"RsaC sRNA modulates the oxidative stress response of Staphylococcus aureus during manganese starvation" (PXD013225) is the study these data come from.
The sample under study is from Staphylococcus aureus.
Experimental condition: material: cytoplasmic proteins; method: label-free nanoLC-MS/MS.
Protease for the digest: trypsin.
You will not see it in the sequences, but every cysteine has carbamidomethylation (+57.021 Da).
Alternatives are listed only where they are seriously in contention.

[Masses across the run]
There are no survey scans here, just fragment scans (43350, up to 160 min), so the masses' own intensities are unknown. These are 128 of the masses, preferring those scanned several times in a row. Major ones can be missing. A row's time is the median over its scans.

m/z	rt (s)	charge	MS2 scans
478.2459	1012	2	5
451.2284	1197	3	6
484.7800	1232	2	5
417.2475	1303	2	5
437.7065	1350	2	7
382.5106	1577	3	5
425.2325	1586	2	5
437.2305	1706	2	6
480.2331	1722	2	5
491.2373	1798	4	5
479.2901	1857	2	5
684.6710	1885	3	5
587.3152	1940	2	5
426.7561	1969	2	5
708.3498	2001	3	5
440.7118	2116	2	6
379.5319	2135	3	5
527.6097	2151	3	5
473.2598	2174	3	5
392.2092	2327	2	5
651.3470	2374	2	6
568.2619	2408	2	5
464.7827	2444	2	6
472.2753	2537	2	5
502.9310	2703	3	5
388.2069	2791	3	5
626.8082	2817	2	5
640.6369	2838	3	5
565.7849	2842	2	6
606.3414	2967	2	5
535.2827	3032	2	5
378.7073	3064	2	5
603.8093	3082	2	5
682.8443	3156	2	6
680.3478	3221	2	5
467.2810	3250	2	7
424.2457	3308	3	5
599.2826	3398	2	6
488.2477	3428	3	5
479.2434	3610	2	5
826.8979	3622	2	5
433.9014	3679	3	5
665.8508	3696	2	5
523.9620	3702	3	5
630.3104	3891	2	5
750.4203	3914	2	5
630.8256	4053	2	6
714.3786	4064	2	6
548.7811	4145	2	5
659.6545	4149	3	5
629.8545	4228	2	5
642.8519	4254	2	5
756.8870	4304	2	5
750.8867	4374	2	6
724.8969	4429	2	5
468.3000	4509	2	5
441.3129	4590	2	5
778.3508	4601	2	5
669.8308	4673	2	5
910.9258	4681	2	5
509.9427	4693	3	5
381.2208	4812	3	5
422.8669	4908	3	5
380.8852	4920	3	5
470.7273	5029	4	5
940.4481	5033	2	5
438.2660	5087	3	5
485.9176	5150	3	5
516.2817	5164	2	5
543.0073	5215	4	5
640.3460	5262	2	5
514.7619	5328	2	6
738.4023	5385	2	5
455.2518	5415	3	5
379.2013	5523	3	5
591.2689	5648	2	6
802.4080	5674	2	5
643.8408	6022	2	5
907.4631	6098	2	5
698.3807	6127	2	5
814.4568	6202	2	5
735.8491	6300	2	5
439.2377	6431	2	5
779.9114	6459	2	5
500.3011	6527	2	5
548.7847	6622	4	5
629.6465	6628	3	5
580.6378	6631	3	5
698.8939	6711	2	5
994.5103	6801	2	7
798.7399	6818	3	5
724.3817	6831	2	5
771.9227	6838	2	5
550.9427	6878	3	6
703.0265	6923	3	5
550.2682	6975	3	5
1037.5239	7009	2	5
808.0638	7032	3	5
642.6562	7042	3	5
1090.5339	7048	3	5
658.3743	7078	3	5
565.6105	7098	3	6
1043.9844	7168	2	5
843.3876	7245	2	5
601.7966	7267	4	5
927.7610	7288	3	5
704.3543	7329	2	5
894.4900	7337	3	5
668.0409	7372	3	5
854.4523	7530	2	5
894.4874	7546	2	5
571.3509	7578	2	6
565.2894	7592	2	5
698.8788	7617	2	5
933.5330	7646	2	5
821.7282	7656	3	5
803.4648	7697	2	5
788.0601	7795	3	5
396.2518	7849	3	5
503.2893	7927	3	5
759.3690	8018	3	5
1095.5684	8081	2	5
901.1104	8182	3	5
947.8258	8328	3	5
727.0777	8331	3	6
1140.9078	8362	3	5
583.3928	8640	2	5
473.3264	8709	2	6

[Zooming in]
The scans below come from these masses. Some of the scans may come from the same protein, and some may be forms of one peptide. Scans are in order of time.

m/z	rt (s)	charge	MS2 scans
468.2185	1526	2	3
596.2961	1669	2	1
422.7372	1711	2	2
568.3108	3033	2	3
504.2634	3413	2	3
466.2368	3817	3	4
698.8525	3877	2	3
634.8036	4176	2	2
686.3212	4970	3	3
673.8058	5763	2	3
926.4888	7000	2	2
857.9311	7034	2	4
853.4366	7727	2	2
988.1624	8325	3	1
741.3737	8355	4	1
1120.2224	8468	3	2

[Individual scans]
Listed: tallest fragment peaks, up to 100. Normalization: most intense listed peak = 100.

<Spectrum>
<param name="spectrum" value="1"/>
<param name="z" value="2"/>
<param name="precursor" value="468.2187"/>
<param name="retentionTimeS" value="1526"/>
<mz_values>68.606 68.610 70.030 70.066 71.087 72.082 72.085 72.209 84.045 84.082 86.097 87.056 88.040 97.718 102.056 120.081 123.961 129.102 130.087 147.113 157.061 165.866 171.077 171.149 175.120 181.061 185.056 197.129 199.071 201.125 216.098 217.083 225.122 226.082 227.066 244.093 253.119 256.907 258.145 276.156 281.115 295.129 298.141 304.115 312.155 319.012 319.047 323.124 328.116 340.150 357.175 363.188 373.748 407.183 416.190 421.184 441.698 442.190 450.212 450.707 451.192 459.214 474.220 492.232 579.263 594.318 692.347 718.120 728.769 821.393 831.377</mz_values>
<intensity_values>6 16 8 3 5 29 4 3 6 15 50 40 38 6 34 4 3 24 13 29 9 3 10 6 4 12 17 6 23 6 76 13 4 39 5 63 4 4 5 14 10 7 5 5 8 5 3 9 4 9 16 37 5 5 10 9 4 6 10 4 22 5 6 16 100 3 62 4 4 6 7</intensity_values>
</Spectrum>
Fragment ions: 84.045 is immonium E-H2O; 84.082 is immonium K-NH3; 86.097 is immonium L/I; 87.056 is a1; 102.056 is immonium E; 129.102 is y1-H2O; 130.087 is y1-NH3; 147.113 is y1; 199.071 is SE-H2O internal; 201.125 is LS internal; 216.098 is a2; 217.083 is SE internal; 226.082 is b2-H2O; 227.066 is b2-NH3; 244.093 is b2; 258.145 is y2-H2O; 276.156 is y2; 304.115 is SES internal; 340.150 is b3-NH3; 357.175 is b3; 363.188 is y3; 459.214 is p-H2O++; 474.220 is y4-H2O; 492.232 is y4; 579.263 is y5; 692.347 is y6; 821.393 is y7
Candidate peptides:
1. NELSESEK - confident

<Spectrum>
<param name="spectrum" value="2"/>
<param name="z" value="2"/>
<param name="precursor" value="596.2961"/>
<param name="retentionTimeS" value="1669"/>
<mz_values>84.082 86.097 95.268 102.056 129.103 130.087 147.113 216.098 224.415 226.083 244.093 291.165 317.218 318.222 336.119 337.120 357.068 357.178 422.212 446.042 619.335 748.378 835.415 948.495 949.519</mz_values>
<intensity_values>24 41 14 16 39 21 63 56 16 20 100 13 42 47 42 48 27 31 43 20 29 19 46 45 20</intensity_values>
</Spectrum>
Compared with scan 1, this peptide measures about 256.15 Da heavier. Recurring here: that scan's b2, b3 and y1. Moved by the same mass: scan 1's y3 to 619.335 (y5 here), y4 to 748.378 (y6 here), y5 to 835.415 (y7 here), y6 to 948.495 (y8 here).
Fragment ions: 84.082 is immonium K-NH3; 86.097 is immonium L/I; 102.056 is immonium E; 129.103 is y1-H2O; 130.087 is y1-NH3; 147.113 is y1; 216.098 is a2; 226.083 is b2-H2O; 244.093 is b2; 357.178 is b3; 619.335 is y5; 748.378 is y6; 835.415 is y7; 948.495 is y8
Candidate peptides:
1. NELSESEKQK - confident

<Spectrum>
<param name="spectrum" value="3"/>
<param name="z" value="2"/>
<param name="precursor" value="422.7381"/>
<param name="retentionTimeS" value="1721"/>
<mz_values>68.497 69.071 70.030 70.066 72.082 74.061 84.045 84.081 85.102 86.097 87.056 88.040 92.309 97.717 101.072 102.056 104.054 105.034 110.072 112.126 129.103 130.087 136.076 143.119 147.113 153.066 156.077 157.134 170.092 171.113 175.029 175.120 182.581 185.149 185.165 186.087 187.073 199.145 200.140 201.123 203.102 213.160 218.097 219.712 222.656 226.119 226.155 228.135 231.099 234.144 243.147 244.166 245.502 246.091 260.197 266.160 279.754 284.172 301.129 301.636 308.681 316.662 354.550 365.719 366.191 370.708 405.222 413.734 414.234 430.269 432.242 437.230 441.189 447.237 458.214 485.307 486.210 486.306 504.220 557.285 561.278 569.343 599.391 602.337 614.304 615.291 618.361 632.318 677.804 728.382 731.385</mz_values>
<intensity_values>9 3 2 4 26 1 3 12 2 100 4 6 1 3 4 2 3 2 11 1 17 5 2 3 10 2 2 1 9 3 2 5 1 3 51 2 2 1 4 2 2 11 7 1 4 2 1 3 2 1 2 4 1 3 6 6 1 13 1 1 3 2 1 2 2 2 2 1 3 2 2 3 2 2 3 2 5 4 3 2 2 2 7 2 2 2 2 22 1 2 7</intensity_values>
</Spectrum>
Fragment ions: 72.082 is immonium V; 84.081 is immonium K-NH3; 86.097 is immonium L/I; 87.056 is immonium N; 110.072 is immonium H; 129.103 is y1-H2O; 130.087 is y1-NH3; 136.076 is immonium Y; 143.119 is VA-CO internal; 147.113 is y1; 171.113 is VA internal; 185.165 is a2; 186.087 is AN internal; 213.160 is b2; 266.160 is y2-H2O; 284.172 is y2; 301.129 is YH internal; 316.662 is y5++; 413.734 is p-H2O++; 447.237 is y3; 486.210 is ANYH internal; 561.278 is y4; 615.291 is y5-NH3; 632.318 is y5; 731.385 is y6
Candidate peptides:
1. IVANYHK - confident

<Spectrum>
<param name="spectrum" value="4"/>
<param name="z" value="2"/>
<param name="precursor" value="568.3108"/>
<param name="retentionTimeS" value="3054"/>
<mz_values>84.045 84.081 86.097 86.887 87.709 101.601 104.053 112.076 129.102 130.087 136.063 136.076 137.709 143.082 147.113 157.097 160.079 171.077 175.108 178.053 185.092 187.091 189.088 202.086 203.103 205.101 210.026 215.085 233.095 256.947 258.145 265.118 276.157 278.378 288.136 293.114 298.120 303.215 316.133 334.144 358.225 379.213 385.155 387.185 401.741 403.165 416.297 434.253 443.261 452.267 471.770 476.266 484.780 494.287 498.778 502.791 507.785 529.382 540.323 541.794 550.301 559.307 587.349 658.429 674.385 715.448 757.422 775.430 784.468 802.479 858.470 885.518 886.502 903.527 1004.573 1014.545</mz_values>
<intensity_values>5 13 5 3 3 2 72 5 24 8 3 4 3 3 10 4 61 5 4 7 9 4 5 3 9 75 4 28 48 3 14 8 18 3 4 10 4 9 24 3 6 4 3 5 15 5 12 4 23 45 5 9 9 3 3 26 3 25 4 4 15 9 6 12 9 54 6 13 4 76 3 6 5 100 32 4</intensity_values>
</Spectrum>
Fragment ions: 84.045 is immonium E-H2O; 84.081 is immonium K-NH3; 86.097 is immonium L/I; 104.053 is immonium M; 129.102 is y1-H2O; 130.087 is y1-NH3; 147.113 is y1; 171.077 is TS-H2O internal; 175.108 is TT-CO internal; 185.092 is TT-H2O internal; 189.088 is TS internal; 203.103 is TT internal; 205.101 is a2; 215.085 is b2-H2O; 233.095 is b2; 303.215 is y2; 316.133 is b3-H2O; 334.144 is b3; 358.225 is y6++; 387.185 is SGEI internal; 401.741 is y7++; 403.165 is b4-H2O; 416.297 is y3; 443.261 is y8-H2O++; 452.267 is y8++; 502.791 is y9++; 529.382 is y4; 559.307 is p-H2O++; 658.429 is y5; 715.448 is y6; 784.468 is y7-H2O; 802.479 is y7; 885.518 is y8-H2O; 886.502 is y8-NH3; 903.527 is y8; 1004.573 is y9
Candidate peptides:
1. MTTSGEIIRK - confident

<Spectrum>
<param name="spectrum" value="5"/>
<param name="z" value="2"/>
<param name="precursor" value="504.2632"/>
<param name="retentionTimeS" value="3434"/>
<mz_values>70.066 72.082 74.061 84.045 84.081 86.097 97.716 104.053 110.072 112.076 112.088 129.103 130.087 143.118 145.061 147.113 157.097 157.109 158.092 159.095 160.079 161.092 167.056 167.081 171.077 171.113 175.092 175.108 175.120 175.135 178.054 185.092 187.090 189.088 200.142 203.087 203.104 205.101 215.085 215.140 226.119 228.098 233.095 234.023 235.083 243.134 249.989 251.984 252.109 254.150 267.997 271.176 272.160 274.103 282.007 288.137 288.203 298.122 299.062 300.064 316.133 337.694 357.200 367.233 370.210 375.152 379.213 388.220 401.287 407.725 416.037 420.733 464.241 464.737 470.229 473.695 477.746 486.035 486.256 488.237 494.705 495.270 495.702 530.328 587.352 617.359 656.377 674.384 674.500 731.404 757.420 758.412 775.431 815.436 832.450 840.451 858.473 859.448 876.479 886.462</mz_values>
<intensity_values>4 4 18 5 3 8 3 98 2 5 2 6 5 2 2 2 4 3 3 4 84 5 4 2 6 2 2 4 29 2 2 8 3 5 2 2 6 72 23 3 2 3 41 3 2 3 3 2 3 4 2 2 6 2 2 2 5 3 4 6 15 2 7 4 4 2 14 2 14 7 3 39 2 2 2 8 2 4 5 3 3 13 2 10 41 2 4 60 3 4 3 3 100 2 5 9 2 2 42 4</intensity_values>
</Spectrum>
Against scan 4, the neutral mass is about 128.10 Da lighter. Recurring here: scan 4's b2. Moved by the same mass: that scan's y2 to 175.120 (y1 here), y3 to 288.203 (y2 here), y4 to 401.287 (y3 here), y5 to 530.328 (y4 here), y6 to 587.352 (y5 here).
Fragment ions: 74.061 is immonium T; 84.045 is immonium E-H2O; 86.097 is immonium L/I; 104.053 is immonium M; 112.088 is immonium R-NH3; 145.061 is SG internal; 157.109 is y1-H2O; 158.092 is y1-NH3; 161.092 is TS-CO internal; 171.077 is TS-H2O internal; 175.108 is TT-CO internal; 175.120 is y1; 185.092 is TT-H2O internal; 189.088 is TS internal; 203.104 is TT internal; 205.101 is a2; 215.085 is b2-H2O; 215.140 is EI-CO internal; 233.095 is b2; 243.134 is EI internal; 271.176 is y2-NH3; 274.103 is SGE internal; 288.203 is y2; 316.133 is b3-H2O; 337.694 is y6++; 375.152 is TSGE internal; 379.213 is y7-H2O++; 388.220 is y7++; 401.287 is y3; 530.328 is y4; 587.352 is y5; 656.377 is y6-H2O; 674.384 is y6; 757.420 is y7-H2O; 758.412 is y7-NH3; 775.431 is y7; 858.473 is y8-H2O; 859.448 is y8-NH3; 876.479 is y8
Candidate peptides:
1. MTTSGEIIR - confident

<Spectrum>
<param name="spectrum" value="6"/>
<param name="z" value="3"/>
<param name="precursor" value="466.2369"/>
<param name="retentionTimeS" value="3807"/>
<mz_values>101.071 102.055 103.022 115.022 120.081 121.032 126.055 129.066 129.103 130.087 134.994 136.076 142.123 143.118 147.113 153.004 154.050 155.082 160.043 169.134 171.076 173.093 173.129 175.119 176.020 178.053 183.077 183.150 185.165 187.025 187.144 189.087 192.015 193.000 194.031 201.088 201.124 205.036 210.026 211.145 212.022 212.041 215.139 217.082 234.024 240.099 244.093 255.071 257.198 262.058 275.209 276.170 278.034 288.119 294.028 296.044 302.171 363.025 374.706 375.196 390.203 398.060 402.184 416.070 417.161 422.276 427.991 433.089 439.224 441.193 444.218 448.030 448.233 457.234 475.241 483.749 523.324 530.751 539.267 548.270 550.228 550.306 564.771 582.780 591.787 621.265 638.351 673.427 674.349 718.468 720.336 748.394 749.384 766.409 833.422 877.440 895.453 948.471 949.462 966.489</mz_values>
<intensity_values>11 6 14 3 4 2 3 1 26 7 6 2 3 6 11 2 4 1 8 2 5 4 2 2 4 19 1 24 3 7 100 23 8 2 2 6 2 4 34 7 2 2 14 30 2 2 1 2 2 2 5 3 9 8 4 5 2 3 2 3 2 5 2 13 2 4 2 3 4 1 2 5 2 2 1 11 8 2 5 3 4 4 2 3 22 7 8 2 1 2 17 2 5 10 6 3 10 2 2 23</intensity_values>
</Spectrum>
Fragment ions: 101.071 is immonium Q; 102.055 is immonium E; 120.081 is immonium F; 129.103 is y1-H2O; 130.087 is y1-NH3; 147.113 is y1; 187.144 is a2; 215.139 is b2; 257.198 is y2-H2O; 275.209 is y2; 288.119 is SEA internal; 302.171 is b3; 374.706 is y6-H2O++; 375.196 is y6-NH3++; 417.161 is SEAE internal; 422.276 is y3; 439.224 is y7-H2O++; 448.233 is y7++; 483.749 is y8++; 523.324 is y4; 539.267 is y9-H2O++; 548.270 is y9++; 582.780 is y10-H2O++; 591.787 is y10++; 638.351 is y5; 748.394 is y6-H2O; 749.384 is y6-NH3; 766.409 is y6; 877.440 is y7-H2O; 895.453 is y7; 948.471 is y8-H2O; 949.462 is y8-NH3; 966.489 is y8
Candidate peptides:
1. TLSEAEQDTFKK - confident

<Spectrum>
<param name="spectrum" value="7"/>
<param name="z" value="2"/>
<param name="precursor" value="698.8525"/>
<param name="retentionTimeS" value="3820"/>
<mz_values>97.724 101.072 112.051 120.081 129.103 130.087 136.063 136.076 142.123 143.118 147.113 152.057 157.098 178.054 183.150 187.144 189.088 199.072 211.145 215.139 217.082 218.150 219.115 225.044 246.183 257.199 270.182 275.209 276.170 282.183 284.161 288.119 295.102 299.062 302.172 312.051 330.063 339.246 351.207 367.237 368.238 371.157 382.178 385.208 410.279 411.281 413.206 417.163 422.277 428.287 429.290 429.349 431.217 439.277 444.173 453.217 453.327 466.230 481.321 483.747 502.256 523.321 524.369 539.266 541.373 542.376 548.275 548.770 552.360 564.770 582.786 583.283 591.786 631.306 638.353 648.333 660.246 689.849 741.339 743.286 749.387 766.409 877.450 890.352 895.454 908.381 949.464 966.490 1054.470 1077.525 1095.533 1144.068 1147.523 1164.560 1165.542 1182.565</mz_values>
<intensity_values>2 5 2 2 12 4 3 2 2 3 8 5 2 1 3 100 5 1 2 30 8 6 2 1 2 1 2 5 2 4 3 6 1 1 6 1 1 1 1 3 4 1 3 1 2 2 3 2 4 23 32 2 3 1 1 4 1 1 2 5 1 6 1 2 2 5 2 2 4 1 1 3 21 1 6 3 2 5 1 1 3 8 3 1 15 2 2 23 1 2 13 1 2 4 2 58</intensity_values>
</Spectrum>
Same neutral mass as scan 6, in a different charge state and at about the same time. Recurring here: scan 6's y4, y5, y6, y7, y8, y8++, y9++ and y10++.
Fragment ions: 101.072 is immonium Q; 120.081 is immonium F; 129.103 is y1-H2O; 130.087 is y1-NH3; 147.113 is y1; 187.144 is a2; 189.088 is SE-CO internal; 199.072 is SE-H2O internal; 215.139 is b2; 217.082 is SE internal; 257.199 is y2-H2O; 275.209 is y2; 276.170 is FK internal; 284.161 is b3-H2O; 288.119 is SEA internal; 302.172 is b3; 413.206 is b4-H2O; 417.163 is SEAE internal; 422.277 is y3; 431.217 is b4; 444.173 is AEQD internal; 483.747 is y8++; 502.256 is b5; 523.321 is y4; 539.266 is y9-H2O++; 548.275 is y9++; 582.786 is y10-H2O++; 591.786 is y10++; 638.353 is y5; 648.333 is y11++; 689.849 is p-H2O++; 741.339 is b7-H2O; 749.387 is y6-NH3; 766.409 is y6; 877.450 is y7-H2O; 895.454 is y7; 949.464 is y8-NH3; 966.490 is y8; 1077.525 is y9-H2O; 1095.533 is y9; 1164.560 is y10-H2O; 1165.542 is y10-NH3; 1182.565 is y10
Candidate peptides:
1. TLSEAEQDTFKK - confident

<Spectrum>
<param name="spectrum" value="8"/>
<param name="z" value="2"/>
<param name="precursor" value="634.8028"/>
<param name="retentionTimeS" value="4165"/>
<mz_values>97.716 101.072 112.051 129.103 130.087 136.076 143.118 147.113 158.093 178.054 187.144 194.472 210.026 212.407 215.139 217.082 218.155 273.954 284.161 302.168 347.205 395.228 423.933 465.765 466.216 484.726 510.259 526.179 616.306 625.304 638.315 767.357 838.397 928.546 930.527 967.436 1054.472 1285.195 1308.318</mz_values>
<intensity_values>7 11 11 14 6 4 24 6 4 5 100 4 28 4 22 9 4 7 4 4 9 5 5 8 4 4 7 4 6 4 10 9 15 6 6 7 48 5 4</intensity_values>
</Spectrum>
Relative to scan 6, this peptide measures about 128.10 Da lighter. The peaks in common include that scan's b2, b3 and y1. Moved by the same mass: that scan's y4 to 395.228 (y3 here), y5 to 510.259 (y4 here), y6 to 638.315 (y5 here), y7 to 767.357 (y6 here), y8 to 838.397 (y7 here).
Fragment ions: 101.072 is immonium Q; 129.103 is y1-H2O; 130.087 is y1-NH3; 147.113 is y1; 187.144 is a2; 215.139 is b2; 217.082 is SE internal; 284.161 is b3-H2O; 302.168 is b3; 395.228 is y3; 510.259 is y4; 638.315 is y5; 767.357 is y6; 838.397 is y7; 967.436 is y8; 1054.472 is y9
Candidate peptides:
1. TLSEAEQDTFK - confident

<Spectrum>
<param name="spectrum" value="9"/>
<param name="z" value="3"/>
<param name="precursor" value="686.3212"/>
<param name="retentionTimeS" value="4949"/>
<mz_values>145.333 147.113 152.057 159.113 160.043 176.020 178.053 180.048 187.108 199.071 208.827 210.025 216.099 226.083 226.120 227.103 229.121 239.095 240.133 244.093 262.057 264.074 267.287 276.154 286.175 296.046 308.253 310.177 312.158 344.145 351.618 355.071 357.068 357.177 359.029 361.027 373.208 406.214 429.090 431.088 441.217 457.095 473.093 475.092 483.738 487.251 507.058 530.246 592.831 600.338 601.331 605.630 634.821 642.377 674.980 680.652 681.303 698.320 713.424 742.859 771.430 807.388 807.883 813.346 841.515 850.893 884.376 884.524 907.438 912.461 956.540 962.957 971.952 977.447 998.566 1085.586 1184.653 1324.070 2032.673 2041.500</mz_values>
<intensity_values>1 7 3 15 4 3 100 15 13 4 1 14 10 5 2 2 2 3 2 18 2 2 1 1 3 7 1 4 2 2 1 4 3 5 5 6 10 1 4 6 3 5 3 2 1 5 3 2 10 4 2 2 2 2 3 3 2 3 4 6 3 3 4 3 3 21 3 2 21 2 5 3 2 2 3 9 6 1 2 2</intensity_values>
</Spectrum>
Compared with scan 2, this peptide measures about 865.36 Da heavier. The peaks in common include scan 2's b2, b3 and y1.
Fragment ions: 147.113 is y1; 216.099 is a2; 226.083 is b2-H2O; 244.093 is b2; 310.177 is y2; 357.177 is b3; 441.217 is y3; 634.821 is y10++; 680.652 is p-NH3+++; 698.320 is y5; 742.859 is y12++; 813.346 is y6; 850.893 is y14++; 884.376 is y7; 907.438 is y15++; 962.957 is y16-H2O++; 971.952 is y16++
Candidate peptides:
1. NELSESEKQKADQEMYK - confident

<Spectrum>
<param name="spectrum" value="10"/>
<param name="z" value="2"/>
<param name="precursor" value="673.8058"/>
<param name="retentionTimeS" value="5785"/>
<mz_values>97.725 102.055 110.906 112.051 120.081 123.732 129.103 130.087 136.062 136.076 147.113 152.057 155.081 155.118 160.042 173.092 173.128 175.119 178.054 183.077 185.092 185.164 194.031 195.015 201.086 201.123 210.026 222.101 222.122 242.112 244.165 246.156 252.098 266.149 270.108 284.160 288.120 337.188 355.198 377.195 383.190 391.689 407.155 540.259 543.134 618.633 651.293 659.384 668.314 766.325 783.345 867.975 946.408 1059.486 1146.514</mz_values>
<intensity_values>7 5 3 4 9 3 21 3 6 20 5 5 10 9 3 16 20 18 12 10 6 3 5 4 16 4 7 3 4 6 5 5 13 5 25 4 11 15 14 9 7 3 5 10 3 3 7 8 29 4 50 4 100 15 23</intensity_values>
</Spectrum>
Fragment ions: 102.055 is a1; 136.076 is immonium Y; 173.092 is a2; 173.128 is SI-CO internal; 175.119 is y1; 183.077 is b2-H2O; 201.086 is b2; 201.123 is SI internal; 246.156 is y2; 270.108 is b3-H2O; 288.120 is b3; 377.195 is y3; 383.190 is b4-H2O; 407.155 is YDQ internal; 540.259 is y4; 651.293 is y5-NH3; 668.314 is y5; 766.325 is y6-NH3; 783.345 is y6; 946.408 is y7; 1059.486 is y8; 1146.514 is y9
Candidate peptides:
1. EASIYDQYMAR - confident

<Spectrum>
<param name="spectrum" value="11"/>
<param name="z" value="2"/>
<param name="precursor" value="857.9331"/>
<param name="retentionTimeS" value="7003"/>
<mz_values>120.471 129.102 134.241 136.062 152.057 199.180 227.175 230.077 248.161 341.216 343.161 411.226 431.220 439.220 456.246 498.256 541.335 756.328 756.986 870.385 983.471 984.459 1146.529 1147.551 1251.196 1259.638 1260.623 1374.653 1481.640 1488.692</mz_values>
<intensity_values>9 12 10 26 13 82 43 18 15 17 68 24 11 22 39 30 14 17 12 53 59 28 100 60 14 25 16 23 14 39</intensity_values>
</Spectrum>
Fragment ions: 129.102 is y1-H2O; 199.180 is a2; 227.175 is b2; 230.077 is ND internal; 248.161 is y2; 341.216 is b3; 343.161 is LND internal; 411.226 is y3; 439.220 is b4-NH3; 456.246 is b4; 498.256 is y4; 756.328 is y6; 870.385 is y7; 983.471 is y8; 1146.529 is y9; 1259.638 is y10; 1374.653 is y11; 1488.692 is y12
Candidate peptides:
1. LLNDLYLNEESYTK - confident

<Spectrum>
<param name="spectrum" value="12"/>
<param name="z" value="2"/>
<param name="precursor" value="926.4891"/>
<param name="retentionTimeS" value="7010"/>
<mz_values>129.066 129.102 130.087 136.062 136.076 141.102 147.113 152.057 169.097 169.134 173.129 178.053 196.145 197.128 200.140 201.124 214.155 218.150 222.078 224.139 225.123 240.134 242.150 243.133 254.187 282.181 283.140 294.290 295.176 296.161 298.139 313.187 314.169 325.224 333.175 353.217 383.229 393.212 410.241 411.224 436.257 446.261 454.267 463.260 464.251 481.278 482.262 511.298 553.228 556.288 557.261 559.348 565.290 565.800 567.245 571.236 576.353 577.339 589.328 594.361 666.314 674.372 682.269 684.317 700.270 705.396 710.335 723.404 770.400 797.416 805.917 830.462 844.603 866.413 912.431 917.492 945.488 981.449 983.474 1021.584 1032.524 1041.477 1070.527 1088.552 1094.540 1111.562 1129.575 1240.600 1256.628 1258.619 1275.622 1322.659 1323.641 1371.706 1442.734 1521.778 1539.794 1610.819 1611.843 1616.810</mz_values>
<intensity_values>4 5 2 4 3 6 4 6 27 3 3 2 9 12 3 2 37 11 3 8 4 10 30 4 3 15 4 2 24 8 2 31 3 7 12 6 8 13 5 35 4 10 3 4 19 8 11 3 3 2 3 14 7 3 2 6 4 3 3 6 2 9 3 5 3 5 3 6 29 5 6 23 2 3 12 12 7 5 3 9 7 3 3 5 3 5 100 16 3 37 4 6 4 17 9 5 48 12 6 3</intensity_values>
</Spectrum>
Fragment ions: no ion series assigned
Candidate peptides: unknown

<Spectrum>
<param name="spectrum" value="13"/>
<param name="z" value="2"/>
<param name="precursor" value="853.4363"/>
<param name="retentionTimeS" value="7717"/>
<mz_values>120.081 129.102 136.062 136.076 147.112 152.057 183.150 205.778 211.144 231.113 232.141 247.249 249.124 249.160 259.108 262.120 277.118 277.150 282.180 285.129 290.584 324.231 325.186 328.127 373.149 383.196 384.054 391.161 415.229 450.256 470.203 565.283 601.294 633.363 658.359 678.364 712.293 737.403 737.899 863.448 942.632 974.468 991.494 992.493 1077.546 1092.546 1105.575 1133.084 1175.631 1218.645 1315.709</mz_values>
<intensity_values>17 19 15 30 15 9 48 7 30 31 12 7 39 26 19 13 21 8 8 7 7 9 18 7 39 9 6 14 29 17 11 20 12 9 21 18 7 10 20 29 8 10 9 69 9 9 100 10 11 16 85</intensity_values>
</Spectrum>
Fragment ions: 120.081 is immonium F; 129.102 is y1-H2O; 147.112 is y1; 183.150 is PI-CO internal; 211.144 is PI internal; 249.124 is a2; 259.108 is b2-H2O; 262.120 is FN internal; 277.118 is b2; 324.231 is PII internal; 325.186 is NPI internal; 373.149 is b3-H2O; 391.161 is b3; 450.256 is y4; 470.203 is b4-H2O; 565.283 is y5; 601.294 is b5; 658.359 is y12++; 678.364 is y6; 863.448 is y8; 992.493 is y9; 1105.575 is y10; 1315.709 is y12
Candidate peptides:
1. EFNPIIENALDTTTK - confident

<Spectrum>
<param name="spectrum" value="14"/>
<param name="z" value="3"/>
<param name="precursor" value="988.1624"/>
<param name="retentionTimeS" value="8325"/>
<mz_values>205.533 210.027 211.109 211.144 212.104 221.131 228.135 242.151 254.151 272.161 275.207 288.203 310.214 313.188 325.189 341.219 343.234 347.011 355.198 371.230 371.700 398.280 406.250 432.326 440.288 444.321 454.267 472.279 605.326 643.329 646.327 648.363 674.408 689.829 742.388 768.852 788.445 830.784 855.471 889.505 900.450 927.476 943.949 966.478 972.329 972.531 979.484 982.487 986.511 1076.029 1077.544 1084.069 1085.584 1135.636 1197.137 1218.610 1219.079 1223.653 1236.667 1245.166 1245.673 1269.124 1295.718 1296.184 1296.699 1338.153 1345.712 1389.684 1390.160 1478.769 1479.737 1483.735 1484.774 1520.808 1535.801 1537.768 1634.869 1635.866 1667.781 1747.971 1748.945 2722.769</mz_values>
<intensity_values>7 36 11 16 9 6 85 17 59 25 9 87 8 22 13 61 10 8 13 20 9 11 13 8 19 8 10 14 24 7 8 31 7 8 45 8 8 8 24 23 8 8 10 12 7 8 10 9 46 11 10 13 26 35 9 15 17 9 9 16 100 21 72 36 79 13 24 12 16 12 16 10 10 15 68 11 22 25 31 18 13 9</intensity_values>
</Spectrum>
Fragment ions: 242.151 is LAG internal; 254.151 is GLT-H2O internal; 272.161 is GLT internal; 288.203 is y2; 310.214 is PLV internal; 313.188 is b4; 371.700 is y6++; 605.326 is y5; 648.363 is y11++; 742.388 is y6; 855.471 is y7; 982.487 is p-NH3+++; 986.511 is y8; 1076.029 is y19++; 1085.584 is y9; 1269.124 is y23++; 1295.718 is y11; 1338.153 is b26++; 1389.684 is y26++; 1667.781 is b17
Candidate peptides:
1. ALAGLTGLDTHQADDGMPLVMLHTTDLR - fairly confident

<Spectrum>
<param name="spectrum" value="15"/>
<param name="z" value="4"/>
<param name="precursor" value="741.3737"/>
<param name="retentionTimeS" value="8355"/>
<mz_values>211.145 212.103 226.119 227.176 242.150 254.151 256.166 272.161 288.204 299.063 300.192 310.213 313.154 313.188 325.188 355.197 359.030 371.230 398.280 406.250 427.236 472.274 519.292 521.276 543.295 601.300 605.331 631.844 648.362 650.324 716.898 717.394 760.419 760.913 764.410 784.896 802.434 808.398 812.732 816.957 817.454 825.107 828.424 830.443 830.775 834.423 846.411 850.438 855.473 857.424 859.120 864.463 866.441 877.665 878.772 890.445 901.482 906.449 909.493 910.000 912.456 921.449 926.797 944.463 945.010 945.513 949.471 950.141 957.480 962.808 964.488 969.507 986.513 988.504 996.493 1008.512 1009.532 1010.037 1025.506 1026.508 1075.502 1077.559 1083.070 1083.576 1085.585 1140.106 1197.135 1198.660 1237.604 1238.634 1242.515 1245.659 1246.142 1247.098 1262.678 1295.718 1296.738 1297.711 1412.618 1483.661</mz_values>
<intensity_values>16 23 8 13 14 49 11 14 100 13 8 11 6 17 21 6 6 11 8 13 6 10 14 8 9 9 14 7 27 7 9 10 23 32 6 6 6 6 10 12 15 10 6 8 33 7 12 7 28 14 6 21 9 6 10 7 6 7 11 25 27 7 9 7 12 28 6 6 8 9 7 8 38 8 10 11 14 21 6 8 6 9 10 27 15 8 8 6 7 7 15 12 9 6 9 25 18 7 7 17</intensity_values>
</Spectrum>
Same neutral mass as scan 14, in a different charge state. Shared peaks include that scan's b4, y2, y5, y7, y8, y9, y11 and y11++.
Fragment ions: 242.150 is LAG internal; 254.151 is GLT-H2O internal; 256.166 is b3; 272.161 is GLT internal; 288.204 is y2; 310.213 is PLV internal; 313.188 is b4; 543.295 is y9++; 605.331 is y5; 648.362 is y11++; 812.732 is y22+++; 846.411 is y23+++; 855.473 is y7; 857.424 is y15++; 926.797 is y26+++; 964.488 is y27+++; 986.513 is y8; 1025.506 is y18++; 1085.585 is y9; 1198.660 is y10; 1295.718 is y11
Candidate peptides:
1. ALAGLTGLDTHQADDGMPLVMLHTTDLR - confident

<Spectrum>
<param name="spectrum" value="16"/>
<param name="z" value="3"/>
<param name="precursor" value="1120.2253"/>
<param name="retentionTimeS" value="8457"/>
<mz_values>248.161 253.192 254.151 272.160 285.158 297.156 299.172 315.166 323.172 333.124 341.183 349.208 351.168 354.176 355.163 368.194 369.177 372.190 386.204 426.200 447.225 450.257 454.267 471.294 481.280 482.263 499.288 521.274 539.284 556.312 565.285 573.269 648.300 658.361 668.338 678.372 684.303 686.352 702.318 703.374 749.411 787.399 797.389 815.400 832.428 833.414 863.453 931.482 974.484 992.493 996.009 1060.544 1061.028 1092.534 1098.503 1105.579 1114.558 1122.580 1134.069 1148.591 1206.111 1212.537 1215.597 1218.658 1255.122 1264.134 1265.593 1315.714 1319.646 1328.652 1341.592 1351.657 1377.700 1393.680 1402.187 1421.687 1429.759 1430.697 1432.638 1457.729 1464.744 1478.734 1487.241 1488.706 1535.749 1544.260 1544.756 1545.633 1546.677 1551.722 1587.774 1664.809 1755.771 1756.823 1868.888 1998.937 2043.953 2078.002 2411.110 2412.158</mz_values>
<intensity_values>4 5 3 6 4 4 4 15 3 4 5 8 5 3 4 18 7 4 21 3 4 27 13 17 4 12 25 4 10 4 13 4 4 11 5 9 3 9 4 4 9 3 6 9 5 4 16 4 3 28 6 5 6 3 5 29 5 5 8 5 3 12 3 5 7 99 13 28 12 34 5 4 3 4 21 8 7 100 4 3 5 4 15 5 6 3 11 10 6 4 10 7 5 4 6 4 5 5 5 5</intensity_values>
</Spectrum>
Against scan 13, this peptide measures about 1652.80 Da heavier. The peaks in common include scan 13's y4, y5, y6, y8, y9, y10, y12 and y12++. Moved by the same mass: that scan's b3 to 2043.953 (b17 here).
Fragment ions: 248.161 is y2; 254.151 is b3-H2O; 272.160 is b3; 285.158 is NLG internal; 297.156 is LSN-H2O internal; 299.172 is NAL internal; 315.166 is LSN internal; 349.208 is y3; 368.194 is b4-H2O; 369.177 is b4-NH3; 372.190 is SNLG internal; 386.204 is b4; 447.225 is LGFE internal; 450.257 is y4; 471.294 is a5; 481.280 is b5-H2O; 482.263 is b5-NH3; 499.288 is b5; 539.284 is b6-NH3; 556.312 is b6; 565.285 is y5; 658.361 is y12++; 678.372 is y6; 686.352 is b7-NH3; 703.374 is b7; 749.411 is y7; 815.400 is b8-NH3; 832.428 is b8; 863.453 is y8; 931.482 is y16++; 974.484 is y9-H2O; 992.493 is y9; 996.009 is y17++; 1060.544 is y18++; 1092.534 is b10; 1105.579 is y10; 1114.558 is p-NH3+++; 1134.069 is y19++; 1215.597 is y20++; 1218.658 is y11; 1255.122 is y21-H2O++; 1264.134 is y21++; 1315.714 is y12; 1319.646 is y22-H2O++; 1328.652 is y22++; 1393.680 is y23-NH3++; 1402.187 is y23++; 1421.687 is y24-H2O++; 1429.759 is y13; 1430.697 is y24++; 1478.734 is y25-NH3++; 1487.241 is y25++; 1535.749 is y26-NH3++; 1544.260 is y26++; 1544.756 is y26++ 13C; 1587.774 is y27++; 2043.953 is b17; 2412.158 is y20-H2O
Candidate peptides:
1. ALSNLGFEPYFEEREFNPIIENALDTTTK - confident

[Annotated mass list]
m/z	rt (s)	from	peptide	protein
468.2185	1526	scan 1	NELSESEK	nrdF1
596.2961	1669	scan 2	NELSESEKQK	nrdF1
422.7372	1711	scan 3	IVANYHK	nrdF1
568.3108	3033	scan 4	MTTSGEIIRK	nrdF1
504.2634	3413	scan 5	MTTSGEIIR	nrdF1
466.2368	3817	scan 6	TLSEAEQDTFKK	nrdF1
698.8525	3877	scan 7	TLSEAEQDTFKK	nrdF1
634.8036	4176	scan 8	TLSEAEQDTFK	nrdF1
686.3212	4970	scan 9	NELSESEKQKADQEMYK	nrdF1
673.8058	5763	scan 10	EASIYDQYMAR	nrdF1
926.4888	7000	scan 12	no label	-
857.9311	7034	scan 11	LLNDLYLNEESYTK	nrdF1
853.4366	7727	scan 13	EFNPIIENALDTTTK	nrdF1
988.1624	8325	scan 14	ALAGLTGLDTHQADDGMPLVMLHTTDLR	nrdF1
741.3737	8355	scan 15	ALAGLTGLDTHQADDGMPLVMLHTTDLR	nrdF1
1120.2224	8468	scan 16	ALSNLGFEPYFEEREFNPIIENALDTTTK	nrdF1

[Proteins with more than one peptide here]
- Scans 1, 2, 3, 4, 5, 6, 7, 8, 9, 10, 11, 13, 14, 15 and 16: 13 peptides of ribonucleoside-diphosphate reductase (nrdF1, A0A8G2MA01). These scans cover residues 41-80, 133-139, 144-154, 181-190, 211-241 and 264-292 of its 323 residues.